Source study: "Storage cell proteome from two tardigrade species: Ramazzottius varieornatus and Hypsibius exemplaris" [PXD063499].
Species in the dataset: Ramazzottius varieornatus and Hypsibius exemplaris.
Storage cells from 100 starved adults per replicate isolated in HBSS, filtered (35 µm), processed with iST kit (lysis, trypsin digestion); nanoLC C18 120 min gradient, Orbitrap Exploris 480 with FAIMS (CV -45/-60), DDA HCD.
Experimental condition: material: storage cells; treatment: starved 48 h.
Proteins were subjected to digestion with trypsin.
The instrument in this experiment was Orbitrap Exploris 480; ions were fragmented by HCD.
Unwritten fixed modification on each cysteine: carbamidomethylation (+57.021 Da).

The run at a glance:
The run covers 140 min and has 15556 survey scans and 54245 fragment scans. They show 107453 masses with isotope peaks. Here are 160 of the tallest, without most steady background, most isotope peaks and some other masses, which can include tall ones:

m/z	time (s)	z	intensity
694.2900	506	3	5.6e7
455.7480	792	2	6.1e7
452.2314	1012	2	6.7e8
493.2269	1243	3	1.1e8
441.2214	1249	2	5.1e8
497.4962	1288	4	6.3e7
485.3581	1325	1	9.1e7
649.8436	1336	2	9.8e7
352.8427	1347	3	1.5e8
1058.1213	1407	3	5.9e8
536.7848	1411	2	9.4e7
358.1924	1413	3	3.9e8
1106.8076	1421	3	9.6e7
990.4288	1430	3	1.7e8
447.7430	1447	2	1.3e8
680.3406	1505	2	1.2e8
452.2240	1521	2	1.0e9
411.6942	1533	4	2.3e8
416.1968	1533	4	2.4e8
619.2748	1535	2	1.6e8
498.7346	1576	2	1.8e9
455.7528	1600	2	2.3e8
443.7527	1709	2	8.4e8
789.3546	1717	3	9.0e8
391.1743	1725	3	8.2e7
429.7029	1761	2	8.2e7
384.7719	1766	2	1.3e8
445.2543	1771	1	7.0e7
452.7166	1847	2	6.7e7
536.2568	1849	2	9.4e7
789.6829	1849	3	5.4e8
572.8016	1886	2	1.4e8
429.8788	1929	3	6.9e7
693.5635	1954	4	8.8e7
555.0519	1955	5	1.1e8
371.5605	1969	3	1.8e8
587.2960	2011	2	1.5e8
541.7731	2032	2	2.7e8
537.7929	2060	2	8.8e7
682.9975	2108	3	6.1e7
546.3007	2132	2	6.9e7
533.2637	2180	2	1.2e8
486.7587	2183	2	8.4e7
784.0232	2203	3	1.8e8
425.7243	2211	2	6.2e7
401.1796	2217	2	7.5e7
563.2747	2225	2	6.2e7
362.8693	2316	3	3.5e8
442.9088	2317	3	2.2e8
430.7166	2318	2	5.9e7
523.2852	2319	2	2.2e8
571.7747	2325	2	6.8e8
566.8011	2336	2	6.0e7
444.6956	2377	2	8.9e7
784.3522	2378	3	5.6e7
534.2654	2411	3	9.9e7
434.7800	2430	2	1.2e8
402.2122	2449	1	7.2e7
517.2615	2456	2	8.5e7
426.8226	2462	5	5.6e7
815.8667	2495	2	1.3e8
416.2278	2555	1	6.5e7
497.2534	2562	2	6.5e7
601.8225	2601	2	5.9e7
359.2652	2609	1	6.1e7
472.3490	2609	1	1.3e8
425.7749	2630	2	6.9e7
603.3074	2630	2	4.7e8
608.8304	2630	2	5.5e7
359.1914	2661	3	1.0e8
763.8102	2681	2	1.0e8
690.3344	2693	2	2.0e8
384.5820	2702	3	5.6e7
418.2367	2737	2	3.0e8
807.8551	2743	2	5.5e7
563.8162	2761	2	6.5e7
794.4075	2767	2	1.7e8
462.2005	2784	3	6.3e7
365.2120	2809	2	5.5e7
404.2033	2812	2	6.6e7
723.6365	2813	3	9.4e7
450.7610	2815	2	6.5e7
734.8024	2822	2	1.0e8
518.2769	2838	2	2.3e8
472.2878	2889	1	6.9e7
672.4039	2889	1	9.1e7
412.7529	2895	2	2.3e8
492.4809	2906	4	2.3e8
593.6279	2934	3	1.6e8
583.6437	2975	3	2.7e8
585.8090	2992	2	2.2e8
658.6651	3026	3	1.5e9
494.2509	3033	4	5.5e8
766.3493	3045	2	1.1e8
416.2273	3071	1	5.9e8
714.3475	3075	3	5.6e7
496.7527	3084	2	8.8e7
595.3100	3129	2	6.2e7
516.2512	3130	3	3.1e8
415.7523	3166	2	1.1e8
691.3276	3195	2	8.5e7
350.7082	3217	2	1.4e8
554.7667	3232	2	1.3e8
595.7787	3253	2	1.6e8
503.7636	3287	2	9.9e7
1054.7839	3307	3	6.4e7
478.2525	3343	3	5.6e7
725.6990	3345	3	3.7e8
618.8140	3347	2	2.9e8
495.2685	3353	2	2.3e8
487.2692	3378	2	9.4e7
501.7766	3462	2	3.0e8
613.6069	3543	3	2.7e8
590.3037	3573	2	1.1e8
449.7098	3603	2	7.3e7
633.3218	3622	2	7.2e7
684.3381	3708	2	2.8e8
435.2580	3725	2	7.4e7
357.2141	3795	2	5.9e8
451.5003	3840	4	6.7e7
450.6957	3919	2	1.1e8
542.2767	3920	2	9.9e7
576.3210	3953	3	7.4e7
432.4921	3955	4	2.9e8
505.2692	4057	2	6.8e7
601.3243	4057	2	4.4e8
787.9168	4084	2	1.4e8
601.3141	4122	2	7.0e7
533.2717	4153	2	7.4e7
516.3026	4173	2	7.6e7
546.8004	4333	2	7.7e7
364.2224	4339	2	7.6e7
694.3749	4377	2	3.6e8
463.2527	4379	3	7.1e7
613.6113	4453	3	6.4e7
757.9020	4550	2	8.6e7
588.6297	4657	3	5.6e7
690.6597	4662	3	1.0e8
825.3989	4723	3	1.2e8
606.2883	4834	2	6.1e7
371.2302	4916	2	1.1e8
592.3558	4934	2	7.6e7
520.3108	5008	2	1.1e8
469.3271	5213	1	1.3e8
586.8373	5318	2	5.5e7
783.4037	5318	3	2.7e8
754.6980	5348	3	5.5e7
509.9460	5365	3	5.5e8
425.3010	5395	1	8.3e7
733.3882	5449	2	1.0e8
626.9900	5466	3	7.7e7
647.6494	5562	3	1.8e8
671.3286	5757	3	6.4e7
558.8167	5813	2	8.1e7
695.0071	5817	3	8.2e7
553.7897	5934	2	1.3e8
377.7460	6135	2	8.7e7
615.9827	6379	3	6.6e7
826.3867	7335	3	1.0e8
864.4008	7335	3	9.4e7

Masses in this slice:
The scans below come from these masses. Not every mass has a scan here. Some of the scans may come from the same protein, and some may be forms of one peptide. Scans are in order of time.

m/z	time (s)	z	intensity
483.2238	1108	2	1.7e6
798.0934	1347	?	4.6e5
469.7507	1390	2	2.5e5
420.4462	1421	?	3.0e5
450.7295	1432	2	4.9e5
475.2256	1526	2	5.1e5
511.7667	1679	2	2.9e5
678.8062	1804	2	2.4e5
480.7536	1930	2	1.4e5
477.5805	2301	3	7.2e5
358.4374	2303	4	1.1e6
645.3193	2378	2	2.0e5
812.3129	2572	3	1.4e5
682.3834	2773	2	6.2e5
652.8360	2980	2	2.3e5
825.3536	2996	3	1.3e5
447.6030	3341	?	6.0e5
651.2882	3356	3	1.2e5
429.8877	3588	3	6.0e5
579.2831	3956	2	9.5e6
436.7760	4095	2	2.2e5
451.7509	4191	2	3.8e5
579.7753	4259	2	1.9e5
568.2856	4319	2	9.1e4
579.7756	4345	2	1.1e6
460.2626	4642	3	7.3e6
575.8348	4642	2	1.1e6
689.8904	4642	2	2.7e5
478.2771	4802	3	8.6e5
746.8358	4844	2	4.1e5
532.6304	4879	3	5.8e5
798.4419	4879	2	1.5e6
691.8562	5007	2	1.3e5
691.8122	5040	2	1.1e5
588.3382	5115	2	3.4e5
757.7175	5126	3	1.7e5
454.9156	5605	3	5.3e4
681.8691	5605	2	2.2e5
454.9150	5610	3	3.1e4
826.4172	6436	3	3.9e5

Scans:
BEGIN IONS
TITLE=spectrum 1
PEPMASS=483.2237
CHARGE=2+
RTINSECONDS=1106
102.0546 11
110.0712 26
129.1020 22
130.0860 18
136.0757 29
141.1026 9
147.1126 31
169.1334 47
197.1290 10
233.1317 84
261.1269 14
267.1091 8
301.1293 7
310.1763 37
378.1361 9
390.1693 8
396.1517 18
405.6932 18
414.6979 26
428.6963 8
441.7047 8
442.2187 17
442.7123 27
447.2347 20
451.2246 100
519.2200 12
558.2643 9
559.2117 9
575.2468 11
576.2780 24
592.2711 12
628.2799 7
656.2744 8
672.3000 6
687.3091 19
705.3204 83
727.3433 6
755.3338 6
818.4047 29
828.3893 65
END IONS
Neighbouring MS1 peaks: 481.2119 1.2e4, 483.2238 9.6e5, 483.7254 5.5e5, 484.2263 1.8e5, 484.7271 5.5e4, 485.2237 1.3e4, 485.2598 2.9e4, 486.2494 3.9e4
Labelled peaks:
147.1126 y1+
310.1763 y2+
447.2347 y3+
576.2780 y4+
705.3204 y5+
818.4047 y6+
261.1269 b2+
390.1693 b3+
656.2744 b5+
129.1020 y1-H2O+
130.0860 y1-NH3+
558.2643 y4-H2O+
687.3091 y5-H2O+
197.1290 b2-CH4SO+
592.2711 b5-CH4SO+
755.3338 b6-CH4SO+
233.1317 a2+
628.2799 a5+
451.2246 parent-CH4SO++
267.1091 int. EH
301.1293 int. HY
396.1517 int. EEH
559.2117 int. EEHY
102.0546 Imm-E
110.0712 Imm-H
136.0757 Imm-Y
Sequences that fit:
1. M(ox)LEEHYK	very high, 99%
Protein: Nucleoside diphosphate kinase (RvY_07482-1, A0A1D1V8F2)

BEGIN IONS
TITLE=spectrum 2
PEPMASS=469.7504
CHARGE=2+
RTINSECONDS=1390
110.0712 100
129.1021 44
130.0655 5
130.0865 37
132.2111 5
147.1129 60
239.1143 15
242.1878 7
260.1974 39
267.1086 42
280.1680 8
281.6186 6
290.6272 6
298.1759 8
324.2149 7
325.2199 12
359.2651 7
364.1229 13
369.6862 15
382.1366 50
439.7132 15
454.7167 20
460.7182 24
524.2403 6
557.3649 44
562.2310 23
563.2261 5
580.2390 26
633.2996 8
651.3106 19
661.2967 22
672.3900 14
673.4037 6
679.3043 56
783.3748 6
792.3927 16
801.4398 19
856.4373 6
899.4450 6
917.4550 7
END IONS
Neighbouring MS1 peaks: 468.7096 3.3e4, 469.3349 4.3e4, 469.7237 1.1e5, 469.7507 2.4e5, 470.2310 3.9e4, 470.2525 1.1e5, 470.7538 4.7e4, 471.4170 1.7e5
Labelled peaks:
147.1129 y1+
260.1974 y2+
359.2651 y3+
557.3649 y5+
672.3900 y6+
801.4398 y7+
267.1086 b2+
382.1366 b3+
580.2390 b5+
290.6272 b5++
679.3043 b6+
792.3927 b7+
129.1021 y1-H2O+
130.0865 y1-NH3+
242.1878 y2-H2O+
364.1229 b3-H2O+
562.2310 b5-H2O+
281.6186 b5-H2O++
661.2967 b6-H2O+
239.1143 a2+
651.3106 a6+
280.1680 int. PTV-H2O
298.1759 int. PTV
110.0712 Imm-H
Sequences that fit:
1. HEDPTVLK	very high, 99%
Protein: Uncharacterized protein (RvY_00618-1, A0A1D1UEB5)

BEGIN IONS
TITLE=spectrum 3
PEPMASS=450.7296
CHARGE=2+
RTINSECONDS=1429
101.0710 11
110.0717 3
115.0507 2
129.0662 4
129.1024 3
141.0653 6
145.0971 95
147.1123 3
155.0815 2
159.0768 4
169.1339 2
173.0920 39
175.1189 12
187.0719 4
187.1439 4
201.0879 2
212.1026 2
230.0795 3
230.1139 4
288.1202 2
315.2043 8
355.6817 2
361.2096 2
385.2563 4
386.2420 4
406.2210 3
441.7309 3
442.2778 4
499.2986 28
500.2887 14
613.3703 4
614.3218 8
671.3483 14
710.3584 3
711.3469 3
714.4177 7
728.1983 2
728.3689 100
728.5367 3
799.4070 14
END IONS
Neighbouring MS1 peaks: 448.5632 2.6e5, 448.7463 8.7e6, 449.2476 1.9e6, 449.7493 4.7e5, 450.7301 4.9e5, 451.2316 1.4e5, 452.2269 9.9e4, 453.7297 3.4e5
Labelled peaks:
175.1189 y1+
385.2563 y3+
442.2778 y4+
499.2986 y5+
614.3218 y6+
671.3483 y7+
728.3689 y8+
799.4070 y9+
173.0920 b2+
230.1139 b3+
710.3584 y8-H2O+
711.3469 y8-NH3+
355.6817 y8-H2O++
155.0815 b2-H2O+
212.1026 b3-H2O+
145.0971 a2+
101.0710 int. AG-CO
115.0507 int. GG
129.0662 int. AG
230.0795 int. GGD
Sequences that fit:
1. TAGGDGGPLR	very high, 99%
Protein: PDZ domain-containing protein (RvY_11047-1, A0A1D1VEU3)

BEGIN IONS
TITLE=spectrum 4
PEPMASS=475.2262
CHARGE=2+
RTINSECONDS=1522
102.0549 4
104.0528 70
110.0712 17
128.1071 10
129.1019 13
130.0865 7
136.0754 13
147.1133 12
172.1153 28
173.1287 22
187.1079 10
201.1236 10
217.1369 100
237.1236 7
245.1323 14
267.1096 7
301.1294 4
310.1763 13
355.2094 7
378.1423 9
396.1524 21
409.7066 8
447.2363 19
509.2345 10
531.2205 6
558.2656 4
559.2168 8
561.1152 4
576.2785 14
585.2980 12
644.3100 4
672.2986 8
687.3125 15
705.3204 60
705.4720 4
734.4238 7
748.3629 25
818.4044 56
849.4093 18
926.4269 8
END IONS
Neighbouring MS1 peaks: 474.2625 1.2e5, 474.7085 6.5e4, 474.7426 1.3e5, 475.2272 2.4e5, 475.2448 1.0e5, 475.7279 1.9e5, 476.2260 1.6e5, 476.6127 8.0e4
Relative to scan 1, this peptide measures about 16.00 Da lighter. Shared peaks include that scan's y1+, y2+, y3+, y4+, y5+ and y6+. Shifted by that mass: that scan's b2+ to 245.1323.
Labelled peaks:
147.1133 y1+
310.1763 y2+
447.2363 y3+
576.2785 y4+
705.3204 y5+
818.4044 y6+
409.7066 y6++
245.1323 b2+
129.1019 y1-H2O+
130.0865 y1-NH3+
558.2656 y4-H2O+
687.3125 y5-H2O+
217.1369 a2+
267.1096 int. EH
301.1294 int. HY
378.1423 int. EEH-H2O
396.1524 int. EEH
509.2345 int. LEEH
559.2168 int. EEHY
102.0549 Imm-E
104.0528 Imm-M
110.0712 Imm-H
136.0754 Imm-Y
Sequences that fit:
1. MLEEHYK	very high, 99%
Protein: Nucleoside diphosphate kinase (RvY_07482-1, A0A1D1V8F2)

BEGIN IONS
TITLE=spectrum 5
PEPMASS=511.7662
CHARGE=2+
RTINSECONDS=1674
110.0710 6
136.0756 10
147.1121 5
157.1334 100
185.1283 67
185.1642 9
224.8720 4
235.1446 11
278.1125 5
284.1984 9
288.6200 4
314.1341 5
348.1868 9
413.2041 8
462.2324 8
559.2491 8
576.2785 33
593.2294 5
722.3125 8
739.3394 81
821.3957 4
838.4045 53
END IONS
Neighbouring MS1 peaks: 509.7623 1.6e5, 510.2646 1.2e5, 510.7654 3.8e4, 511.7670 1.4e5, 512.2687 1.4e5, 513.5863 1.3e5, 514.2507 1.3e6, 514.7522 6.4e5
Labelled peaks:
147.1121 y1+
348.1868 y3+
462.2324 y4+
576.2785 y5+
739.3394 y6+
838.4045 y7+
185.1283 b2+
284.1984 b3+
559.2491 y5-NH3+
722.3125 y6-NH3+
157.1334 a2+
278.1125 int. YN
136.0756 Imm-Y
Sequences that fit:
1. ALVYNNNSK	very high, 99%
Protein: Inorganic pyrophosphatase (RvY_18979-1, A0A1D1W934)

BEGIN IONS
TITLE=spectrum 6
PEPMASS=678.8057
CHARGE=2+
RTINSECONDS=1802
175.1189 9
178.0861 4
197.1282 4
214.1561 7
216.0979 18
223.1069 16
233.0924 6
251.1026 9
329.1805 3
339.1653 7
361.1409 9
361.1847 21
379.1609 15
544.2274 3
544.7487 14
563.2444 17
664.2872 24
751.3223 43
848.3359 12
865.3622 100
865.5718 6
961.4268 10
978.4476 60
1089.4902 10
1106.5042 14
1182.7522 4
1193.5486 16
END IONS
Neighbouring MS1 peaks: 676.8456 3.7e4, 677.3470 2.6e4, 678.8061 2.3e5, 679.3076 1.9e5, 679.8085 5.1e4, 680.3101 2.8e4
Labelled peaks:
175.1189 y1+
361.1847 y3+
563.2444 y5+
664.2872 y6+
751.3223 y7+
865.3622 y8+
978.4476 y9+
1106.5042 y10+
1193.5486 y11+
251.1026 b2+
379.1609 b3+
848.3359 y8-NH3+
961.4268 y9-NH3+
1089.4902 y10-NH3+
544.7487 y10-H2O++
233.0924 b2-H2O+
223.1069 a2+
216.0979 int. SQ
329.1805 int. SQL
Sequences that fit:
1. YSQLNSTSDGER	very high, 99%
Protein: G-protein coupled receptors family 1 profile domain-containing protein (RvY_00188-1, A0A1D1UCU5)

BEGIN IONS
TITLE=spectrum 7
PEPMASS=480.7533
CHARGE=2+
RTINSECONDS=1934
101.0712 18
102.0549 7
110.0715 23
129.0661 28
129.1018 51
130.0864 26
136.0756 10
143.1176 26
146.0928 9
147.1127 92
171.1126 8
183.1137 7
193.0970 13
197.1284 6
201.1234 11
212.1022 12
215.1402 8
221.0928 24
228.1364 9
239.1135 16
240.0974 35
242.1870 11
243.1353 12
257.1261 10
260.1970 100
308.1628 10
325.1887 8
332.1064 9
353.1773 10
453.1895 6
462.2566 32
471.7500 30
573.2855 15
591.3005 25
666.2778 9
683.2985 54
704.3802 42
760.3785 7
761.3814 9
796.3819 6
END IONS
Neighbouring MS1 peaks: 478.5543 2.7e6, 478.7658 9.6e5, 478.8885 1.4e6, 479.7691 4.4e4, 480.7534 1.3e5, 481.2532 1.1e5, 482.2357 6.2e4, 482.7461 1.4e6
Labelled peaks:
147.1127 y1+
260.1970 y2+
462.2566 y4+
591.3005 y5+
704.3802 y6+
257.1261 b2+
129.1018 y1-H2O+
130.0864 y1-NH3+
242.1870 y2-H2O+
573.2855 y5-H2O+
239.1135 b2-H2O+
240.0974 b2-NH3+
353.1773 b3-NH3+
683.2985 b6-H2O+
796.3819 b7-H2O+
101.0712 a1+
471.7500 parent-H2O++
215.1402 int. LE-CO
243.1353 int. LE
332.1064 int. ESD
102.0549 Imm-E
Sequences that fit:
1. QQLESDIK	high, 95%
Protein: IF rod domain-containing protein (RvY_10703-1, A0A1D1VDN8)

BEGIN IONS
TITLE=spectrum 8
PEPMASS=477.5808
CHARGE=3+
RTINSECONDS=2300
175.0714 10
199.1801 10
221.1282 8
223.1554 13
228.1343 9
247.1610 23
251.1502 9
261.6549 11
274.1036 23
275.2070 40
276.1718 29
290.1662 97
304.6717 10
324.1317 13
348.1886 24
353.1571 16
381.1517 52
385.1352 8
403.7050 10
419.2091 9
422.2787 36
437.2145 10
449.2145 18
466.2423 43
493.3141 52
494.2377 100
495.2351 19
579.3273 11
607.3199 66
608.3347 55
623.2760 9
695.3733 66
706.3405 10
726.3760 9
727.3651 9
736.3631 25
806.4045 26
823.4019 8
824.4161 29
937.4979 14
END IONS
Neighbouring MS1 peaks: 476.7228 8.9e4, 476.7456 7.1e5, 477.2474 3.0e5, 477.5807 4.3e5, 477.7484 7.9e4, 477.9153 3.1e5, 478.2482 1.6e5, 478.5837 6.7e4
Labelled peaks:
275.2070 y2+
422.2787 y3+
493.3141 y4+
247.1610 y4++
608.3347 y5+
304.6717 y5++
695.3733 y6+
348.1886 y6++
824.4161 y7+
937.4979 y8+
381.1517 b4+
494.2377 b5+
607.3199 b6+
736.3631 b7+
823.4019 b8+
806.4045 y7-H2O+
403.7050 y7-H2O++
353.1571 a4+
466.2423 a5+
579.3273 a6+
223.1554 int. HI-CO
251.1502 int. HI
274.1036 int. SDA
276.1718 int. FK
324.1317 int. GEH
437.2145 int. GEHI
Sequences that fit:
1. GGEHIIESDAFKK	very high, 99%
Protein: PDZ domain-containing protein (RvY_11047-1, A0A1D1VEU3)

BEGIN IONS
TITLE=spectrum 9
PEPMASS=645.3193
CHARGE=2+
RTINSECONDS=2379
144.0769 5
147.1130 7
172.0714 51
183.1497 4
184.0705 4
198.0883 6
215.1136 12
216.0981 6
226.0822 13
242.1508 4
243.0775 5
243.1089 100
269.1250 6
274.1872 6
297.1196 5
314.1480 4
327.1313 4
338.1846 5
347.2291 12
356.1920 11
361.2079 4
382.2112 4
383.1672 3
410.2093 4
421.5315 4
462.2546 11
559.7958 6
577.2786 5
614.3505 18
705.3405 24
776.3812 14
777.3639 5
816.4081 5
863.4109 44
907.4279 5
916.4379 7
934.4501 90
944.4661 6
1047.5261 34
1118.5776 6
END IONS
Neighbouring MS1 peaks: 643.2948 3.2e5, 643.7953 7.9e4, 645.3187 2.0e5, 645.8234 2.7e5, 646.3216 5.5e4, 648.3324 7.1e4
Labelled peaks:
147.1130 y1+
347.2291 y3+
462.2546 y4+
577.2786 y5+
705.3405 y7+
776.3812 y8+
863.4109 y9+
934.4501 y10+
1047.5261 y11+
1118.5776 y12+
559.7958 y12++
172.0714 b2+
243.1089 b3+
356.1920 b4+
916.4379 y10-H2O+
226.0822 b3-NH3+
338.1846 b4-H2O+
410.2093 b5-NH3+
144.0769 a2+
215.1136 a3+
198.0883 int. SAG-H2O
216.0981 int. SAG
242.1508 int. GAI
Sequences that fit:
1. NGAIASAGADDSIK	very high, 99%
Protein: Probable cytosolic iron-sulfur protein assembly protein CIAO1 homolog (RvY_07626-1, A0A1D1VCA4)

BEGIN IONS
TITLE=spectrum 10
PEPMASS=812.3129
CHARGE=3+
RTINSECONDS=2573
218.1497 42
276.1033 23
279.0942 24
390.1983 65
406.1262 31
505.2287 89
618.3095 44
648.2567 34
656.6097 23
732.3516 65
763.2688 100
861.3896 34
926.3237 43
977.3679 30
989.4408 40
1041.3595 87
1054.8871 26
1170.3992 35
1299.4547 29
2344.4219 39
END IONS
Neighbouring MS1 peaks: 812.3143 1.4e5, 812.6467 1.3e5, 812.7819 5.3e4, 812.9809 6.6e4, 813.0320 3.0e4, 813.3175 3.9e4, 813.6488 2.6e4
Labelled peaks:
218.1497 y2+
390.1983 y4+
505.2287 y5+
618.3095 y6+
732.3516 y7+
861.3896 y8+
989.4408 y9+
763.2688 b6+
926.3237 b7+
1041.3595 b8+
1170.3992 b9+
1299.4547 b10+
276.1033 int. M(ox)Q
406.1262 int. EEM(ox)
Sequences that fit:
1. M(ox)RNDDDYDEEM(ox)QENLDGDAK	very high, 99%
Protein: Uncharacterized protein (RvY_00618-1, A0A1D1UEB5)

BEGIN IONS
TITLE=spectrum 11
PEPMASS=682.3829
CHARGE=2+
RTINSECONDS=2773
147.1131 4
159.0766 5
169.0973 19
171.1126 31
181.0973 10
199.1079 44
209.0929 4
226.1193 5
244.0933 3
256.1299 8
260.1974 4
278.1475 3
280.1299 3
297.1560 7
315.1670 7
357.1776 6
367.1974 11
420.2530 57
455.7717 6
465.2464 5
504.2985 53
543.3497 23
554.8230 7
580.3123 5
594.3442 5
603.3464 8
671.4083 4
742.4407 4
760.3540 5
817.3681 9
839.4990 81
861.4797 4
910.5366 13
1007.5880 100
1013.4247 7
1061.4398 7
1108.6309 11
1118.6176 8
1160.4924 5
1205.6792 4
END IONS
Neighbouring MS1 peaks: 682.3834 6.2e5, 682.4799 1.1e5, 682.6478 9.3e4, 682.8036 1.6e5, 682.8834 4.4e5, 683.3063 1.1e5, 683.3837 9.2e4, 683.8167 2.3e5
Labelled peaks:
147.1131 y1+
260.1974 y2+
543.3497 y5+
671.4083 y6+
742.4407 y7+
839.4990 y8+
420.2530 y8++
910.5366 y9+
455.7717 y9++
1007.5880 y10+
504.2985 y10++
1108.6309 y11+
554.8230 y11++
1205.6792 y12+
603.3464 y12++
159.0766 b2+
256.1299 b3+
357.1776 b4+
594.3442 y12-H2O++
169.0973 int. AP
171.1126 int. PT-CO
181.0973 int. PT-H2O
199.1079 int. PT
226.1193 int. QP
297.1560 int. PAQ
367.1974 int. APTP
465.2464 int. PAPAQ
580.3123 int. PAQPSV
Sequences that fit:
1. SAPTPAPAQPSVIK	very high, 99%
Protein: PDZ domain-containing protein (RvY_11047-1, A0A1D1VEU3)

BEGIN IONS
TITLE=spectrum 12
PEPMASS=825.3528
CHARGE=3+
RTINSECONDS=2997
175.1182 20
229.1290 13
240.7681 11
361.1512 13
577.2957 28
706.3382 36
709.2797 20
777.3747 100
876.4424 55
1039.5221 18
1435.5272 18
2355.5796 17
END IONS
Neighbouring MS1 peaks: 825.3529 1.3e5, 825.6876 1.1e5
Labelled peaks:
175.1182 y1+
577.2957 y5+
706.3382 y6+
777.3747 y7+
876.4424 y8+
709.2797 b13-H2O++
Sequences that fit:
1. ADENKTEDEDSNSYVAESSIDR	high, 90%
Protein: Uncharacterized protein (RvY_00618-1, A0A1D1UEB5)

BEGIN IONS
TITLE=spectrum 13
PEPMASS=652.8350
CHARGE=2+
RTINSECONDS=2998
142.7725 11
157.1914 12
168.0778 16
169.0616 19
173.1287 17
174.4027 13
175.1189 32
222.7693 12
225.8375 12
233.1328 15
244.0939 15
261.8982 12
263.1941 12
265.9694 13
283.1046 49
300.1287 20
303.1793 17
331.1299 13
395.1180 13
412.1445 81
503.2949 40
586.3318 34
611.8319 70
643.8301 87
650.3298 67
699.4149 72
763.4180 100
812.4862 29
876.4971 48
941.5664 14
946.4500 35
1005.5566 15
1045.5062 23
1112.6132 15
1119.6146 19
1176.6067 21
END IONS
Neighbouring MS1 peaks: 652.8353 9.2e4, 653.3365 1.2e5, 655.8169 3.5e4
Labelled peaks:
175.1189 y1+
303.1793 y2+
503.2949 y4+
650.3298 y5+
763.4180 y6+
876.4971 y7+
1005.5566 y8+
1176.6067 y10+
300.1287 b3+
586.3318 y5-CH4SO+
699.4149 y6-CH4SO+
1112.6132 y10-CH4SO+
168.0778 b2-H2O+
169.0616 b2-NH3+
283.1046 b3-NH3+
412.1445 b4-NH3+
643.8301 parent-H2O++
244.0939 int. NE
Sequences that fit:
1. QGNEIIM(ox)TVQR	very high, 99%
Protein: PDZ domain-containing protein (RvY_11047-1, A0A1D1VEU3)

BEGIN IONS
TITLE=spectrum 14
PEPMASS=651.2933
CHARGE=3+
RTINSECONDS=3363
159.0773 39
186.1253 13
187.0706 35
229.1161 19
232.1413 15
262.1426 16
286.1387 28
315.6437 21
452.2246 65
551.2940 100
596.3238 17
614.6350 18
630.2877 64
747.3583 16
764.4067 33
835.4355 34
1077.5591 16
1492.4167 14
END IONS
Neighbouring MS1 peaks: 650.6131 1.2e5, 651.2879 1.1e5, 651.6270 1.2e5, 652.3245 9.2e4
Labelled peaks:
452.2246 y3+
551.2940 y4+
764.4067 y6+
835.4355 y7+
1077.5591 y10+
187.0706 b2+
286.1387 b3+
159.0773 a2+
229.1161 int. VE
Sequences that fit:
1. DAVEEDESGGQANVVYNR	high, 90%
Protein: Uncharacterized protein (RvY_00618-1, A0A1D1UEB5)

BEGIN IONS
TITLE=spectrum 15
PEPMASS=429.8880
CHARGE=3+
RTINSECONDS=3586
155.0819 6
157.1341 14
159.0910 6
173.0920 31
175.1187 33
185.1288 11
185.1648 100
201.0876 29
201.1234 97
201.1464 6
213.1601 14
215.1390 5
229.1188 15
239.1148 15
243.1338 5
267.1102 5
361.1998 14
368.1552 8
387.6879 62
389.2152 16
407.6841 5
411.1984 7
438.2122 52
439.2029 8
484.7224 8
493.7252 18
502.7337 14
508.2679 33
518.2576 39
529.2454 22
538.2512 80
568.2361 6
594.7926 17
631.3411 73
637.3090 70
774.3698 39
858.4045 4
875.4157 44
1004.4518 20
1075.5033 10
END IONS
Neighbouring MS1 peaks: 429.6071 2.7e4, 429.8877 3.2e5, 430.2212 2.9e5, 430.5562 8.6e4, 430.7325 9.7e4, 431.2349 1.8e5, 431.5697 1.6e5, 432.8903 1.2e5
Labelled peaks:
175.1187 y1+
361.1998 y2+
508.2679 y3+
637.3090 y4+
774.3698 y5+
387.6879 y5++
875.4157 y6+
438.2122 y6++
1004.4518 y7+
502.7337 y7++
1075.5033 y8+
538.2512 y8++
594.7926 y9++
213.1601 b2+
493.7252 y7-H2O++
529.2454 y8-H2O++
185.1648 a2+
157.1341 int. IA-CO
173.0920 int. AE-CO
185.1288 int. IA
201.0876 int. AE
239.1148 int. TH
267.1102 int. HE
368.1552 int. ETH
159.0910 Imm-W
Sequences that fit:
1. VIAETHEFWR	very high, 99%
Protein: Inorganic pyrophosphatase (RvY_18979-1, A0A1D1W934)

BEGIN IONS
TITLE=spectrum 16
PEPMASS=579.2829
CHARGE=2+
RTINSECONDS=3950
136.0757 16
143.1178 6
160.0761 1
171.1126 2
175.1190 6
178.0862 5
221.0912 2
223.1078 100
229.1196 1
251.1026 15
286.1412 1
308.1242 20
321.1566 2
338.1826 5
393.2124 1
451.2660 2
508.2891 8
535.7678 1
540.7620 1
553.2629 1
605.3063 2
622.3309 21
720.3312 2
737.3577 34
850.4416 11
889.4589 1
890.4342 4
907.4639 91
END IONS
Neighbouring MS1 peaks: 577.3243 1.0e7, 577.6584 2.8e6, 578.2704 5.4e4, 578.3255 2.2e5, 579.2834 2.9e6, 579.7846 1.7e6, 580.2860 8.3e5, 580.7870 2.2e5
Labelled peaks:
175.1190 y1+
338.1826 y2+
451.2660 y3+
508.2891 y4+
622.3309 y5+
737.3577 y6+
850.4416 y7+
907.4639 y8+
535.7678 y9++
251.1026 b2+
308.1242 b3+
321.1566 y2-NH3+
605.3063 y5-NH3+
720.3312 y6-NH3+
889.4589 y8-H2O+
890.4342 y8-NH3+
223.1078 a2+
143.1178 int. GL-CO
171.1126 int. GL
221.0912 int. YG
229.1196 int. LD
286.1412 int. GLD
136.0757 Imm-Y
Sequences that fit:
1. SYGLDNGLYR	very high, 99%
Protein: Uncharacterized protein (RvY_07087-1, A0A1D1V445)

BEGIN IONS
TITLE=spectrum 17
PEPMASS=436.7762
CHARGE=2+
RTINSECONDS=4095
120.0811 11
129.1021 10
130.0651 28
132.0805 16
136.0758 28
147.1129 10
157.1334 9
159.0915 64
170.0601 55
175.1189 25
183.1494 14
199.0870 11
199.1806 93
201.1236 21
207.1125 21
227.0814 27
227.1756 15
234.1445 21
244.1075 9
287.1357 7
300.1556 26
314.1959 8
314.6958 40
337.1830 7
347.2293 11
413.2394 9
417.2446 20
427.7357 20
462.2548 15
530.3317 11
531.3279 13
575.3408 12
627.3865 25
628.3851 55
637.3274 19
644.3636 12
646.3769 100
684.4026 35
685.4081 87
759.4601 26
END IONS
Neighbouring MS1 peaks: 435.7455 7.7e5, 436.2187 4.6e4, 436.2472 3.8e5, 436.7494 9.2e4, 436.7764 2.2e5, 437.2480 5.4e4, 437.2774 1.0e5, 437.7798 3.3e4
Labelled peaks:
147.1129 y1+
234.1445 y2+
347.2293 y3+
462.2548 y4+
575.3408 y5+
646.3769 y6+
759.4601 y7+
227.1756 b2+
129.1021 y1-H2O+
199.1806 a2+
300.1556 int. AID
413.2394 int. IAID
Sequences that fit:
1. IIAIDLSK	very high, 98%
Protein: Very-long-chain 3-oxoacyl-CoA reductase (BV898_06423, A0A1W0WWR6, Hypsibius exemplaris)
Likely interfering peptide: WGPILER [z=2] - y1+ 175.1189, b2+ 244.1075, y3+ 417.2446, y4+ 530.3317, y5+ 627.3865, y6+ 684.4026

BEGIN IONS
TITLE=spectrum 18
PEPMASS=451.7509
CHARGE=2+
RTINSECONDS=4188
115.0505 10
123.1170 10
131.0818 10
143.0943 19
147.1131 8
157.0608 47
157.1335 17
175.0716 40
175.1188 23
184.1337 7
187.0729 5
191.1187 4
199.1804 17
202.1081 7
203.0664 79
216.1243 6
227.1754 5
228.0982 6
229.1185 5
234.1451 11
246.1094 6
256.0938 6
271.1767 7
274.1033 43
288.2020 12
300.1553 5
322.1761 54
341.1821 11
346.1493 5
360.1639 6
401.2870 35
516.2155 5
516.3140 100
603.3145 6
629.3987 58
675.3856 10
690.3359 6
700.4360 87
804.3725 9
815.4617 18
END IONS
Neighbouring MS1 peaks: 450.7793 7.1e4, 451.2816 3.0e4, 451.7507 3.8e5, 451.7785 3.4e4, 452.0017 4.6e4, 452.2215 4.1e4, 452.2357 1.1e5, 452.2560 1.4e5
Labelled peaks:
175.1188 y1+
288.2020 y2+
401.2870 y3+
516.3140 y4+
629.3987 y5+
700.4360 y6+
815.4617 y7+
203.0664 b2+
274.1033 b3+
271.1767 y2-NH3+
256.0938 b3-H2O+
175.0716 a2+
246.1094 a3+
187.0729 int. DA
199.1804 int. II-CO
227.1754 int. II
229.1185 int. LD
300.1553 int. DAL
Sequences that fit:
1. SDALDIIR	very high, 99%
Protein: Uncharacterized protein (RvY_00618-1, A0A1D1UEB5)

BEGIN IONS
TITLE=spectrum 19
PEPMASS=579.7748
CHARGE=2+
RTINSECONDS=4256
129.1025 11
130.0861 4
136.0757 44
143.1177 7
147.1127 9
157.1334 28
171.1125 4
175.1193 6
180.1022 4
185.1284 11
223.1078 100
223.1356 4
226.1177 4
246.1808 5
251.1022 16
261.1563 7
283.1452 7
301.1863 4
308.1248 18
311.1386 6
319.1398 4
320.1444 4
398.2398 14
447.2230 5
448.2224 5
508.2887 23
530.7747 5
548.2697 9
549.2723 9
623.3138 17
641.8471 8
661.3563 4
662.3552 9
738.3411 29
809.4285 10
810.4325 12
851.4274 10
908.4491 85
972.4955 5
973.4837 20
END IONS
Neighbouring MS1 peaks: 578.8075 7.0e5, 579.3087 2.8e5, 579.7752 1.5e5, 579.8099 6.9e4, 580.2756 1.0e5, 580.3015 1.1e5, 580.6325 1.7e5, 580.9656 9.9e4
Against scan 16, this peptide measures about 0.98 Da heavier. The peaks in common include scan 16's b2+, b3+, y1+ and y4+. Shifted by that mass: scan 16's y5+ to 623.3138, y6+ to 738.3411, y7+ to 851.4274, y8+ to 908.4491.
Labelled peaks:
175.1193 y1+
508.2887 y4+
623.3138 y5+
738.3411 y6+
851.4274 y7+
908.4491 y8+
251.1022 b2+
308.1248 b3+
223.1078 a2+
143.1177 int. GL-CO
171.1125 int. GL
136.0757 Imm-Y
Sequences that fit:
1. SYGLDN(deam)GLYR	very high, 99%
Protein: Uncharacterized protein (RvY_07087-1, A0A1D1V445)

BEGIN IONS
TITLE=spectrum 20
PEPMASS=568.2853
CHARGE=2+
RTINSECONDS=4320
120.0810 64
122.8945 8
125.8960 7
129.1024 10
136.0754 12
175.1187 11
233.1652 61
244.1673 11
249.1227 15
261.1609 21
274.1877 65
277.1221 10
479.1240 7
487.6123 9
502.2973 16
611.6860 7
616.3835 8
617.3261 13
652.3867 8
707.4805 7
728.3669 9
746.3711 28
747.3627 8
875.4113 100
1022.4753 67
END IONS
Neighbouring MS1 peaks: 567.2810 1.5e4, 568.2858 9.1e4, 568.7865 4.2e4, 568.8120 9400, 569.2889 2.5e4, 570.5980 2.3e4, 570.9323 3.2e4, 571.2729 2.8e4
Labelled peaks:
175.1187 y1+
274.1877 y2+
502.2973 y4+
617.3261 y5+
746.3711 y6+
875.4113 y7+
1022.4753 y8+
261.1609 b2+
747.3627 b6+
728.3669 y6-H2O+
233.1652 a2+
120.0810 Imm-F
Sequences that fit:
1. IFEEDLDVR	very high, 99%
Protein: Probable cytosolic iron-sulfur protein assembly protein CIAO1 homolog (RvY_07626-1, A0A1D1VCA4)

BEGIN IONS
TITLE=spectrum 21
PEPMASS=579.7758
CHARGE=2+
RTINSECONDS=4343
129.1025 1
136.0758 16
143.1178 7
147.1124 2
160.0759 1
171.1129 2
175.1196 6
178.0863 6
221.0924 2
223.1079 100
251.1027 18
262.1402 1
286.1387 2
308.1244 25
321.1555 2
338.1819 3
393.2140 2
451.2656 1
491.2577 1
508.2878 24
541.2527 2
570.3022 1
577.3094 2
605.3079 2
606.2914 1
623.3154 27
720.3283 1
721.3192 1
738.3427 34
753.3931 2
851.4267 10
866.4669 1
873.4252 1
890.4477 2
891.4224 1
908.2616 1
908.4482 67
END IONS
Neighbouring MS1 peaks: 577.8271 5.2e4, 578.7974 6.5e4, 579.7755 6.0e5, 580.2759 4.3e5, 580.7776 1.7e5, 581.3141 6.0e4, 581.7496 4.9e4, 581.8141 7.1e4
Same precursor as scan 19. Shared peaks include that scan's b2+, b3+, y1+, y4+, y5+, y6+, y7+ and y8+.
Labelled peaks:
175.1196 y1+
338.1819 y2+
451.2656 y3+
508.2878 y4+
623.3154 y5+
738.3427 y6+
851.4267 y7+
908.4482 y8+
251.1027 b2+
308.1244 b3+
321.1555 y2-NH3+
491.2577 y4-NH3+
606.2914 y5-NH3+
720.3283 y6-H2O+
721.3192 y6-NH3+
891.4224 y8-NH3+
223.1079 a2+
143.1178 int. GL-CO
171.1129 int. GL
221.0924 int. YG
286.1387 int. GLD
136.0758 Imm-Y
Sequences that fit:
1. SYGLDN(deam)GLYR	very high, 99%
Protein: Uncharacterized protein (RvY_07087-1, A0A1D1V445)

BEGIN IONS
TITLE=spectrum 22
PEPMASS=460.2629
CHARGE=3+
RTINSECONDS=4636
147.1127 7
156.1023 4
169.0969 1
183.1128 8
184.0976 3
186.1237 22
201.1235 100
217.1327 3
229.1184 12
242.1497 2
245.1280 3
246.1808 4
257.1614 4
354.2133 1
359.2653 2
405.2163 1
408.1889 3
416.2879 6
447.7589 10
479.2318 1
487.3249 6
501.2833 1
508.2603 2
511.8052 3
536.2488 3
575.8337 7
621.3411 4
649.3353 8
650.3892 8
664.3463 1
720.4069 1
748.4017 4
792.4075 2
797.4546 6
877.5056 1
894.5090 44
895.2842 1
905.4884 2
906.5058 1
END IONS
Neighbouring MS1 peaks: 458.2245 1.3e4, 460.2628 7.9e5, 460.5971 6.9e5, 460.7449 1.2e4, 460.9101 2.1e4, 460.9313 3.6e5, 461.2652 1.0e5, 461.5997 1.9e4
Labelled peaks:
147.1127 y1+
246.1808 y2+
359.2653 y3+
416.2879 y4+
487.3249 y5+
650.3892 y6+
797.4546 y7+
894.5090 y8+
447.7589 y8++
511.8052 y9++
575.8337 y11++
229.1184 b2+
201.1235 a2+
186.1237 int. GK
217.1327 int. PF-CO
242.1497 int. LAG
245.1280 int. PF
257.1614 int. AGK
354.2133 int. AGKP
405.2163 int. YAGL
408.1889 int. PFY
479.2318 int. PFYA
536.2488 int. PFYAG
649.3353 int. PFYAGL
Sequences that fit:
1. DLAGKPFYAGLVK	very high, 99%
Protein: Nucleoside diphosphate kinase (RvY_07482-1, A0A1D1V8F2)

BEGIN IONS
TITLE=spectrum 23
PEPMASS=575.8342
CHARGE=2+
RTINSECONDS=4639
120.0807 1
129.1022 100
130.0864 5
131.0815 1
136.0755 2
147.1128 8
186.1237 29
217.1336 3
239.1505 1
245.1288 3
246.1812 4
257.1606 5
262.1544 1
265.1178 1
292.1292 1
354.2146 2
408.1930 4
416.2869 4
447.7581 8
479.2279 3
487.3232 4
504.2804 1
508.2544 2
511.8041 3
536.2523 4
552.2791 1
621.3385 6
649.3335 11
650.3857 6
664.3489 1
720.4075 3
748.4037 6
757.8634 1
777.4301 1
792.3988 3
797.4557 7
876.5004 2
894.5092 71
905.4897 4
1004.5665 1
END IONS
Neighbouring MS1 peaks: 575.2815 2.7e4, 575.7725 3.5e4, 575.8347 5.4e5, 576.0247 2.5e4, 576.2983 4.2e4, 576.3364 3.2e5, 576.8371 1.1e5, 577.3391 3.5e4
Against scan 22, this peptide measures about 228.11 Da lighter. The two peak together, so the shorter may have broken off the longer in the ion source. Recurring here: that scan's y2+, y4+, y5+, y6+, y7+, y8+, y8++ and y9++.
Labelled peaks:
147.1128 y1+
246.1812 y2+
416.2869 y4+
487.3232 y5+
650.3857 y6+
797.4557 y7+
894.5092 y8+
447.7581 y8++
511.8041 y9++
257.1606 b3+
354.2146 b4+
664.3489 b6+
792.3988 b8+
905.4897 b9+
1004.5665 b10+
129.1022 y1-H2O+
130.0864 y1-NH3+
239.1505 b3-H2O+
186.1237 int. GK
217.1336 int. PF-CO
245.1288 int. PF
292.1292 int. YAG
408.1930 int. PFY
479.2279 int. PFYA
536.2523 int. PFYAG
649.3335 int. PFYAGL
120.0807 Imm-F
136.0755 Imm-Y
Sequences that fit:
1. AGKPFYAGLVK	very high, 99%
Protein: Nucleoside diphosphate kinase (RvY_07482-1, A0A1D1V8F2)

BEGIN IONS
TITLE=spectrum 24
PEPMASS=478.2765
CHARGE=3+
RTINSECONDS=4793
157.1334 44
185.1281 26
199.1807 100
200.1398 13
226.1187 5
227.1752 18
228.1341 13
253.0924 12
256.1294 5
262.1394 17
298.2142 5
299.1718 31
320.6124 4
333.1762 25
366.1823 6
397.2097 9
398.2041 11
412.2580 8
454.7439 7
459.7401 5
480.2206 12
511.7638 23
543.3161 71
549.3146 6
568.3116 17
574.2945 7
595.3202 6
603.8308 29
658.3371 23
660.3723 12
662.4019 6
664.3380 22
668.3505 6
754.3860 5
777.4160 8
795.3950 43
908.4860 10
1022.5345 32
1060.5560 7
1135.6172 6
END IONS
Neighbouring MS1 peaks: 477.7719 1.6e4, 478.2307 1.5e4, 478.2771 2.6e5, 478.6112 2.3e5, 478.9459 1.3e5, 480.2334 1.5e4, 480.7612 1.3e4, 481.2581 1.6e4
Labelled peaks:
262.1394 y2+
333.1762 y3+
543.3161 y5+
658.3371 y6+
795.3950 y7+
398.2041 y7++
908.4860 y8+
454.7439 y8++
1022.5345 y9+
511.7638 y9++
1135.6172 y10+
568.3116 y10++
603.8308 y11++
660.3723 y12++
227.1752 b2+
298.2142 b3+
595.3202 y11-NH3++
199.1807 a2+
157.1334 int. IA-CO
185.1281 int. IA
200.1398 int. IN-CO
228.1341 int. IN
253.0924 int. HD
299.1718 int. AIN
397.2097 int. DPLA
412.2580 int. IAIN
480.2206 int. NIHD
Sequences that fit:
1. IIAINIHDPLADK	very high, 99%
Protein: Inorganic pyrophosphatase (RvY_18979-1, A0A1D1W934)

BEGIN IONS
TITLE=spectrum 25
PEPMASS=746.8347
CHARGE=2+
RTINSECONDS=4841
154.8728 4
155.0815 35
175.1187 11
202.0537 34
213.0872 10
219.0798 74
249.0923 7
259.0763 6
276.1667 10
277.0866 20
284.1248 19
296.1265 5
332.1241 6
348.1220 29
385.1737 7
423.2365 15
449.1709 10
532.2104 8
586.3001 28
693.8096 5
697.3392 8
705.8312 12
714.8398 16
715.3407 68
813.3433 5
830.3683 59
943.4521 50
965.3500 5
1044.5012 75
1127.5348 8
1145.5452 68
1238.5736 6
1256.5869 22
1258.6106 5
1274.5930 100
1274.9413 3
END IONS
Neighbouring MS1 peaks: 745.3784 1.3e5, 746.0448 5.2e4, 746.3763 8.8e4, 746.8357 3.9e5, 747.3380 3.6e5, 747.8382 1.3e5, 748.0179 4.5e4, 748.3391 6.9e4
Labelled peaks:
175.1187 y1+
276.1667 y2+
423.2365 y3+
586.3001 y4+
715.3407 y5+
830.3683 y6+
943.4521 y7+
1044.5012 y8+
1145.5452 y9+
1274.5930 y10+
219.0798 b2+
348.1220 b3+
449.1709 b4+
813.3433 y6-NH3+
1127.5348 y9-H2O+
1256.5869 y10-H2O+
155.0815 b2-CH4SO+
284.1248 b3-CH4SO+
385.1737 b4-CH4SO+
532.2104 b5-H2O+
714.8398 parent-CH4SO++
249.0923 int. M(ox)E-CO
259.0763 int. M(ox)E-H2O
277.0866 int. M(ox)E
Sequences that fit:
1. AM(ox)ETTLDEYFTR	very high, 99%
Protein: Uncharacterized protein (RvY_00618-1, A0A1D1UEB5)

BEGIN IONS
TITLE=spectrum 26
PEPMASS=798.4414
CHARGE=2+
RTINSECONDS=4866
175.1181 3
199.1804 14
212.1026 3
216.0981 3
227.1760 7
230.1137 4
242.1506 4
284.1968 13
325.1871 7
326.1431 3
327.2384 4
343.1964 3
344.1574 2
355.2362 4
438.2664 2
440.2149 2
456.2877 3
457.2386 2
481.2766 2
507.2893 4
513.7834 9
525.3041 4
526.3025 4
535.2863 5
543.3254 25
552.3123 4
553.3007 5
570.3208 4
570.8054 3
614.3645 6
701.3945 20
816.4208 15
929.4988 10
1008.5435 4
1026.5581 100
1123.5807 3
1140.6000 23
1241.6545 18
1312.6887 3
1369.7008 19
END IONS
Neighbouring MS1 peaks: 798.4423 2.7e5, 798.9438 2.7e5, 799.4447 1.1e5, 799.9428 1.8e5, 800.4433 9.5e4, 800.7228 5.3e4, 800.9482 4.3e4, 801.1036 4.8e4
Labelled peaks:
175.1181 y1+
543.3254 y5+
614.3645 y6+
701.3945 y7+
816.4208 y8+
929.4988 y9+
1026.5581 y10+
513.7834 y10++
1140.6000 y11+
570.8054 y11++
1241.6545 y12+
1312.6887 y13+
1369.7008 y14+
227.1760 b2+
284.1968 b3+
355.2362 b4+
456.2877 b5+
570.3208 b6+
526.3025 y5-NH3+
1008.5435 y10-H2O+
1123.5807 y11-NH3+
438.2664 b5-H2O+
552.3123 b6-H2O+
553.3007 b6-NH3+
199.1804 a2+
327.2384 a4+
212.1026 int. NP
216.0981 int. TN
230.1137 int. GAT
242.1506 int. LGA
325.1871 int. NPL
343.1964 int. LGAT
344.1574 int. GATN
440.2149 int. NPLD
Sequences that fit:
1. LLGATNPLDSAPGTIR	very high, 99%
Protein: Nucleoside diphosphate kinase (RvY_07482-1, A0A1D1V8F2)

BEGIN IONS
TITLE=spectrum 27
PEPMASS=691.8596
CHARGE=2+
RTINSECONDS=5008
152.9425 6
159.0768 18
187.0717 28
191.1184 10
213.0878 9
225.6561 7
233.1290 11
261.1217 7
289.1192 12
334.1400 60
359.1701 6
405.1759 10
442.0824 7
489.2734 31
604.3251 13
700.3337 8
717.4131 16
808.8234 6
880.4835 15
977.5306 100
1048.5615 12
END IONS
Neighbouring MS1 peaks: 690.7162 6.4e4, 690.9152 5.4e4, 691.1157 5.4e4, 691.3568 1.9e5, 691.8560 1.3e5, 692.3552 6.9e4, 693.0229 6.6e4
Labelled peaks:
604.3251 y5+
717.4131 y6+
880.4835 y7+
977.5306 y8+
489.2734 y8++
1048.5615 y9+
187.0717 b2+
334.1400 b3+
405.1759 b4+
159.0768 a2+
233.1290 int. PY-CO
261.1217 int. PY
Sequences that fit:
1. GEFAPYLDQTIK isolated at M+1	high, 90%
Protein: Uncharacterized protein (RvY_00618-1, A0A1D1UEB5)

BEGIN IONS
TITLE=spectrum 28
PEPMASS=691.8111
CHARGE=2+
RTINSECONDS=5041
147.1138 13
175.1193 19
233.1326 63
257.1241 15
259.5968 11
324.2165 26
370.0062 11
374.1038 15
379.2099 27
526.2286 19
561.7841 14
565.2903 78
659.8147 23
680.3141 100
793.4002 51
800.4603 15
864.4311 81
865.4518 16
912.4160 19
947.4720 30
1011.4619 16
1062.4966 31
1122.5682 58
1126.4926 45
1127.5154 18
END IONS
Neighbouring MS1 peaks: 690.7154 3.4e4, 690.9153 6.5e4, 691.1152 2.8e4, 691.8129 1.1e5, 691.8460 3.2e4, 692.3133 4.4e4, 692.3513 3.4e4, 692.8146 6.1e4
Labelled peaks:
175.1193 y1+
379.2099 y3+
565.2903 y4+
680.3141 y5+
793.4002 y6+
864.4311 y7+
1011.4619 y8+
1126.4926 y9+
257.1241 b3+
947.4720 y8-CH4SO+
1062.4966 y9-CH4SO+
526.2286 b6-CH4SO+
659.8147 parent-CH4SO++
Sequences that fit:
1. AGQDM(ox)AIDWGFR	very high, 99%
Protein: PDZ domain-containing protein (RvY_11047-1, A0A1D1VEU3)

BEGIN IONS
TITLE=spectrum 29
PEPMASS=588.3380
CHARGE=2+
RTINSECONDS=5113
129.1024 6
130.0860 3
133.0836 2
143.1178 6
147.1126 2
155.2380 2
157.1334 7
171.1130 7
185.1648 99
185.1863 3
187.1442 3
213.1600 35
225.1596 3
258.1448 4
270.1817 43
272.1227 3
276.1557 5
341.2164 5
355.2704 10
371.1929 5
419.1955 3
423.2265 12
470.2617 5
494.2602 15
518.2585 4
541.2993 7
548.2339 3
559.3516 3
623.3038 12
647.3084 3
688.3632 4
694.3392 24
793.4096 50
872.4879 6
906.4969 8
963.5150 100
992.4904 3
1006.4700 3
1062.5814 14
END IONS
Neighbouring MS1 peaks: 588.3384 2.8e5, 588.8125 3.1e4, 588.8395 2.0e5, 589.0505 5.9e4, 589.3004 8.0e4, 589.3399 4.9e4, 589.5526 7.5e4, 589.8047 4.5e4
Labelled peaks:
147.1126 y1+
276.1557 y2+
423.2265 y3+
494.2602 y4+
623.3038 y5+
694.3392 y6+
793.4096 y7+
906.4969 y8+
963.5150 y9+
1062.5814 y10+
213.1600 b2+
270.1817 b3+
129.1024 y1-H2O+
130.0860 y1-NH3+
258.1448 y2-H2O+
185.1648 a2+
143.1178 int. GI-CO
171.1130 int. GI
272.1227 int. AEA
341.2164 int. GIVA
371.1929 int. VAEA
419.1955 int. AEAF
Sequences that fit:
1. IVGIVAEAFEK	very high, 99%
Protein: Uncharacterized protein (RvY_00618-1, A0A1D1UEB5)

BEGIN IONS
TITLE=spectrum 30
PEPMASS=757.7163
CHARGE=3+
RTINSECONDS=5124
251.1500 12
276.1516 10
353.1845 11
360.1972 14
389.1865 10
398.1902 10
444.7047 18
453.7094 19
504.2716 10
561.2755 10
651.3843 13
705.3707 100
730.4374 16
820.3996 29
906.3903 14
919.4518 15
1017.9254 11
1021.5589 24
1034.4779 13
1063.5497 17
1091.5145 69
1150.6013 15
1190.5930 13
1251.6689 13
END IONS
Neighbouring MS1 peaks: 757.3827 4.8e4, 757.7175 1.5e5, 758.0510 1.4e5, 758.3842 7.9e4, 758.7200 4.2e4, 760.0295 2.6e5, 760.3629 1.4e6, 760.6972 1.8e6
Labelled peaks:
360.1972 y4+
705.3707 y7+
353.1845 y7++
820.3996 y8+
919.4518 y9+
1034.4779 y10+
1091.5145 y11+
1190.5930 y12+
251.1500 b2+
651.3843 b6+
1063.5497 b11-H2O+
Sequences that fit:
1. LHSLSLSAGQSVGDVDPFTGAGR	high, 90%
Protein: Thioredoxin domain-containing protein (RvY_03960-1, A0A1D1UPX6)

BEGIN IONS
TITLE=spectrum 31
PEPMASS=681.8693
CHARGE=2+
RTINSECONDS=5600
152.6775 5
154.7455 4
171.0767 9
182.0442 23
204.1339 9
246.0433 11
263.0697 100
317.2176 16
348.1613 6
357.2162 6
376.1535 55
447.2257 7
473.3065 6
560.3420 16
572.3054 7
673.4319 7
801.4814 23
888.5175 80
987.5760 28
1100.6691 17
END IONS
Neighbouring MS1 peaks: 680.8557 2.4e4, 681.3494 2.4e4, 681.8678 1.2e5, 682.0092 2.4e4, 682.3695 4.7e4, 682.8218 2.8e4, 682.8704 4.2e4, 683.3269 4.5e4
Labelled peaks:
204.1339 y2+
317.2176 y3+
473.3065 y5+
560.3420 y6+
673.4319 y7+
801.4814 y9+
888.5175 y10+
987.5760 y11+
1100.6691 y12+
263.0697 b2+
376.1535 b3+
348.1613 a3+
357.2162 int. LVSG
447.2257 int. M(ox)LVS
Sequences that fit:
1. DM(ox)LVSGAISGVLGK	very high, 99%
Protein: Glycine zipper 2TM domain-containing protein (RvY_16565-1, A0A1D1W1M3)

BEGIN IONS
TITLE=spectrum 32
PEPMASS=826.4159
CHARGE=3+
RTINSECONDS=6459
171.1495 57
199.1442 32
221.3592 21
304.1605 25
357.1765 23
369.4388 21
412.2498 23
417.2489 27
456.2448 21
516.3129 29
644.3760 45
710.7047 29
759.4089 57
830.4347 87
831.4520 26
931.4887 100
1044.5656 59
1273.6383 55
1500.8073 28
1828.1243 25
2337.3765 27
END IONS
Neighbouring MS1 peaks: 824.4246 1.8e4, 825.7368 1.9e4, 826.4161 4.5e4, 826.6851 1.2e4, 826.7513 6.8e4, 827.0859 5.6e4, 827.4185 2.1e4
Labelled peaks: no ion series assigned
Sequences that fit: no reliable match

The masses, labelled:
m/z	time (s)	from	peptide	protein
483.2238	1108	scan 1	M(ox)LEEHYK	Nucleoside diphosphate kinase (A0A1D1V8F2)
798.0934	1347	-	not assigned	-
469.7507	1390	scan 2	HEDPTVLK	Uncharacterized protein (A0A1D1UEB5)
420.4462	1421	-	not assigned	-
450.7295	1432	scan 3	TAGGDGGPLR	PDZ domain-containing protein (A0A1D1VEU3)
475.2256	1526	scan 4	MLEEHYK	Nucleoside diphosphate kinase (A0A1D1V8F2)
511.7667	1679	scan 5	ALVYNNNSK	Inorganic pyrophosphatase (A0A1D1W934)
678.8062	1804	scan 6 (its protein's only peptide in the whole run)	YSQLNSTSDGER	G-protein coupled receptors family 1 profile domain-containing protein (A0A1D1UCU5) (rests on one peptide)
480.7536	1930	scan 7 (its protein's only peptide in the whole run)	QQLESDIK	IF rod domain-containing protein (A0A1D1VDN8) (rests on one peptide)
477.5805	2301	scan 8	GGEHIIESDAFKK	PDZ domain-containing protein (A0A1D1VEU3)
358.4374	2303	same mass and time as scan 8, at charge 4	GGEHIIESDAFKK	PDZ domain-containing protein (A0A1D1VEU3)
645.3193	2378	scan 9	NGAIASAGADDSIK	Probable cytosolic iron-sulfur protein assembly protein CIAO1 homolog (A0A1D1VCA4)
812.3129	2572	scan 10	M(ox)RNDDDYDEEM(ox)QENLDGDAK	Uncharacterized protein (A0A1D1UEB5)
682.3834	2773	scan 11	SAPTPAPAQPSVIK	PDZ domain-containing protein (A0A1D1VEU3)
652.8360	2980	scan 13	QGNEIIM(ox)TVQR	PDZ domain-containing protein (A0A1D1VEU3)
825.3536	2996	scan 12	ADENKTEDEDSNSYVAESSIDR	Uncharacterized protein (A0A1D1UEB5)
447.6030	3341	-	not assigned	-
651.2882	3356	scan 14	DAVEEDESGGQANVVYNR	Uncharacterized protein (A0A1D1UEB5)
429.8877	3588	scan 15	VIAETHEFWR	Inorganic pyrophosphatase (A0A1D1W934)
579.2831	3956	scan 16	SYGLDNGLYR	Uncharacterized protein (A0A1D1V445)
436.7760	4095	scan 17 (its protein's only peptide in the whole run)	IIAIDLSK	Very-long-chain 3-oxoacyl-CoA reductase (A0A1W0WWR6) (rests on one peptide)
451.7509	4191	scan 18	SDALDIIR	Uncharacterized protein (A0A1D1UEB5)
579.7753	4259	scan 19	SYGLDN(deam)GLYR	Uncharacterized protein (A0A1D1V445)
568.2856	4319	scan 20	IFEEDLDVR	Probable cytosolic iron-sulfur protein assembly protein CIAO1 homolog (A0A1D1VCA4)
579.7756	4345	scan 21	SYGLDN(deam)GLYR	Uncharacterized protein (A0A1D1V445)
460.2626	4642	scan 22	DLAGKPFYAGLVK	Nucleoside diphosphate kinase (A0A1D1V8F2)
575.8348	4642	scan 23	AGKPFYAGLVK	Nucleoside diphosphate kinase (A0A1D1V8F2)
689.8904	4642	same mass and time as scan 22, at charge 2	DLAGKPFYAGLVK	Nucleoside diphosphate kinase (A0A1D1V8F2)
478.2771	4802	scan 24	IIAINIHDPLADK	Inorganic pyrophosphatase (A0A1D1W934)
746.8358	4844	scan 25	AM(ox)ETTLDEYFTR	Uncharacterized protein (A0A1D1UEB5)
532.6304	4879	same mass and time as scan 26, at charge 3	LLGATNPLDSAPGTIR	Nucleoside diphosphate kinase (A0A1D1V8F2)
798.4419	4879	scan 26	LLGATNPLDSAPGTIR	Nucleoside diphosphate kinase (A0A1D1V8F2)
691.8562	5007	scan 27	GEFAPYLDQTIK isolated at M+1	Uncharacterized protein (A0A1D1UEB5)
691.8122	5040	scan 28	AGQDM(ox)AIDWGFR	PDZ domain-containing protein (A0A1D1VEU3)
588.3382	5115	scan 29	IVGIVAEAFEK	Uncharacterized protein (A0A1D1UEB5)
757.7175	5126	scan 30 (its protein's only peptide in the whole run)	LHSLSLSAGQSVGDVDPFTGAGR	Thioredoxin domain-containing protein (A0A1D1UPX6) (rests on one peptide)
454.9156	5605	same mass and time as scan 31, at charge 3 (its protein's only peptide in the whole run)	DM(ox)LVSGAISGVLGK	Glycine zipper 2TM domain-containing protein (A0A1D1W1M3) (rests on one peptide)
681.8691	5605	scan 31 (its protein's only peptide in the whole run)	DM(ox)LVSGAISGVLGK	Glycine zipper 2TM domain-containing protein (A0A1D1W1M3) (rests on one peptide)
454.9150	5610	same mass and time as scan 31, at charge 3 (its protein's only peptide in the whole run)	DM(ox)LVSGAISGVLGK	Glycine zipper 2TM domain-containing protein (A0A1D1W1M3) (rests on one peptide)
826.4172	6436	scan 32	not assigned	-

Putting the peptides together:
- Scans 1, 4, 22, 23 and 26: 4 peptides of Nucleoside diphosphate kinase (RvY_07482-1, A0A1D1V8F2). These scans cover residues 48-67 and 91-106 of its 153 residues.
- Scans 2, 10, 12, 14, 18, 25, 27 and 29: 8 peptides of Uncharacterized protein (RvY_00618-1, A0A1D1UEB5). These scans cover residues 233-240, 327-348, 683-690, 698-709, 800-811, 818-837 and 1046-1074 of its 1118 residues.
- Scans 3, 8, 11, 13 and 28: 5 peptides of PDZ domain-containing protein (RvY_11047-1, A0A1D1VEU3). These scans cover residues 84-94, 194-215 and 272-298 of its 390 residues.
- Scans 5, 15 and 24: 3 peptides of Inorganic pyrophosphatase (RvY_18979-1, A0A1D1W934). These scans cover residues 228-240 and 291-309 of its 369 residues.
- Scans 9 and 20: 2 peptides of Probable cytosolic iron-sulfur protein assembly protein CIAO1 homolog (RvY_07626-1, A0A1D1VCA4). These scans cover residues 259-281 of its 335 residues.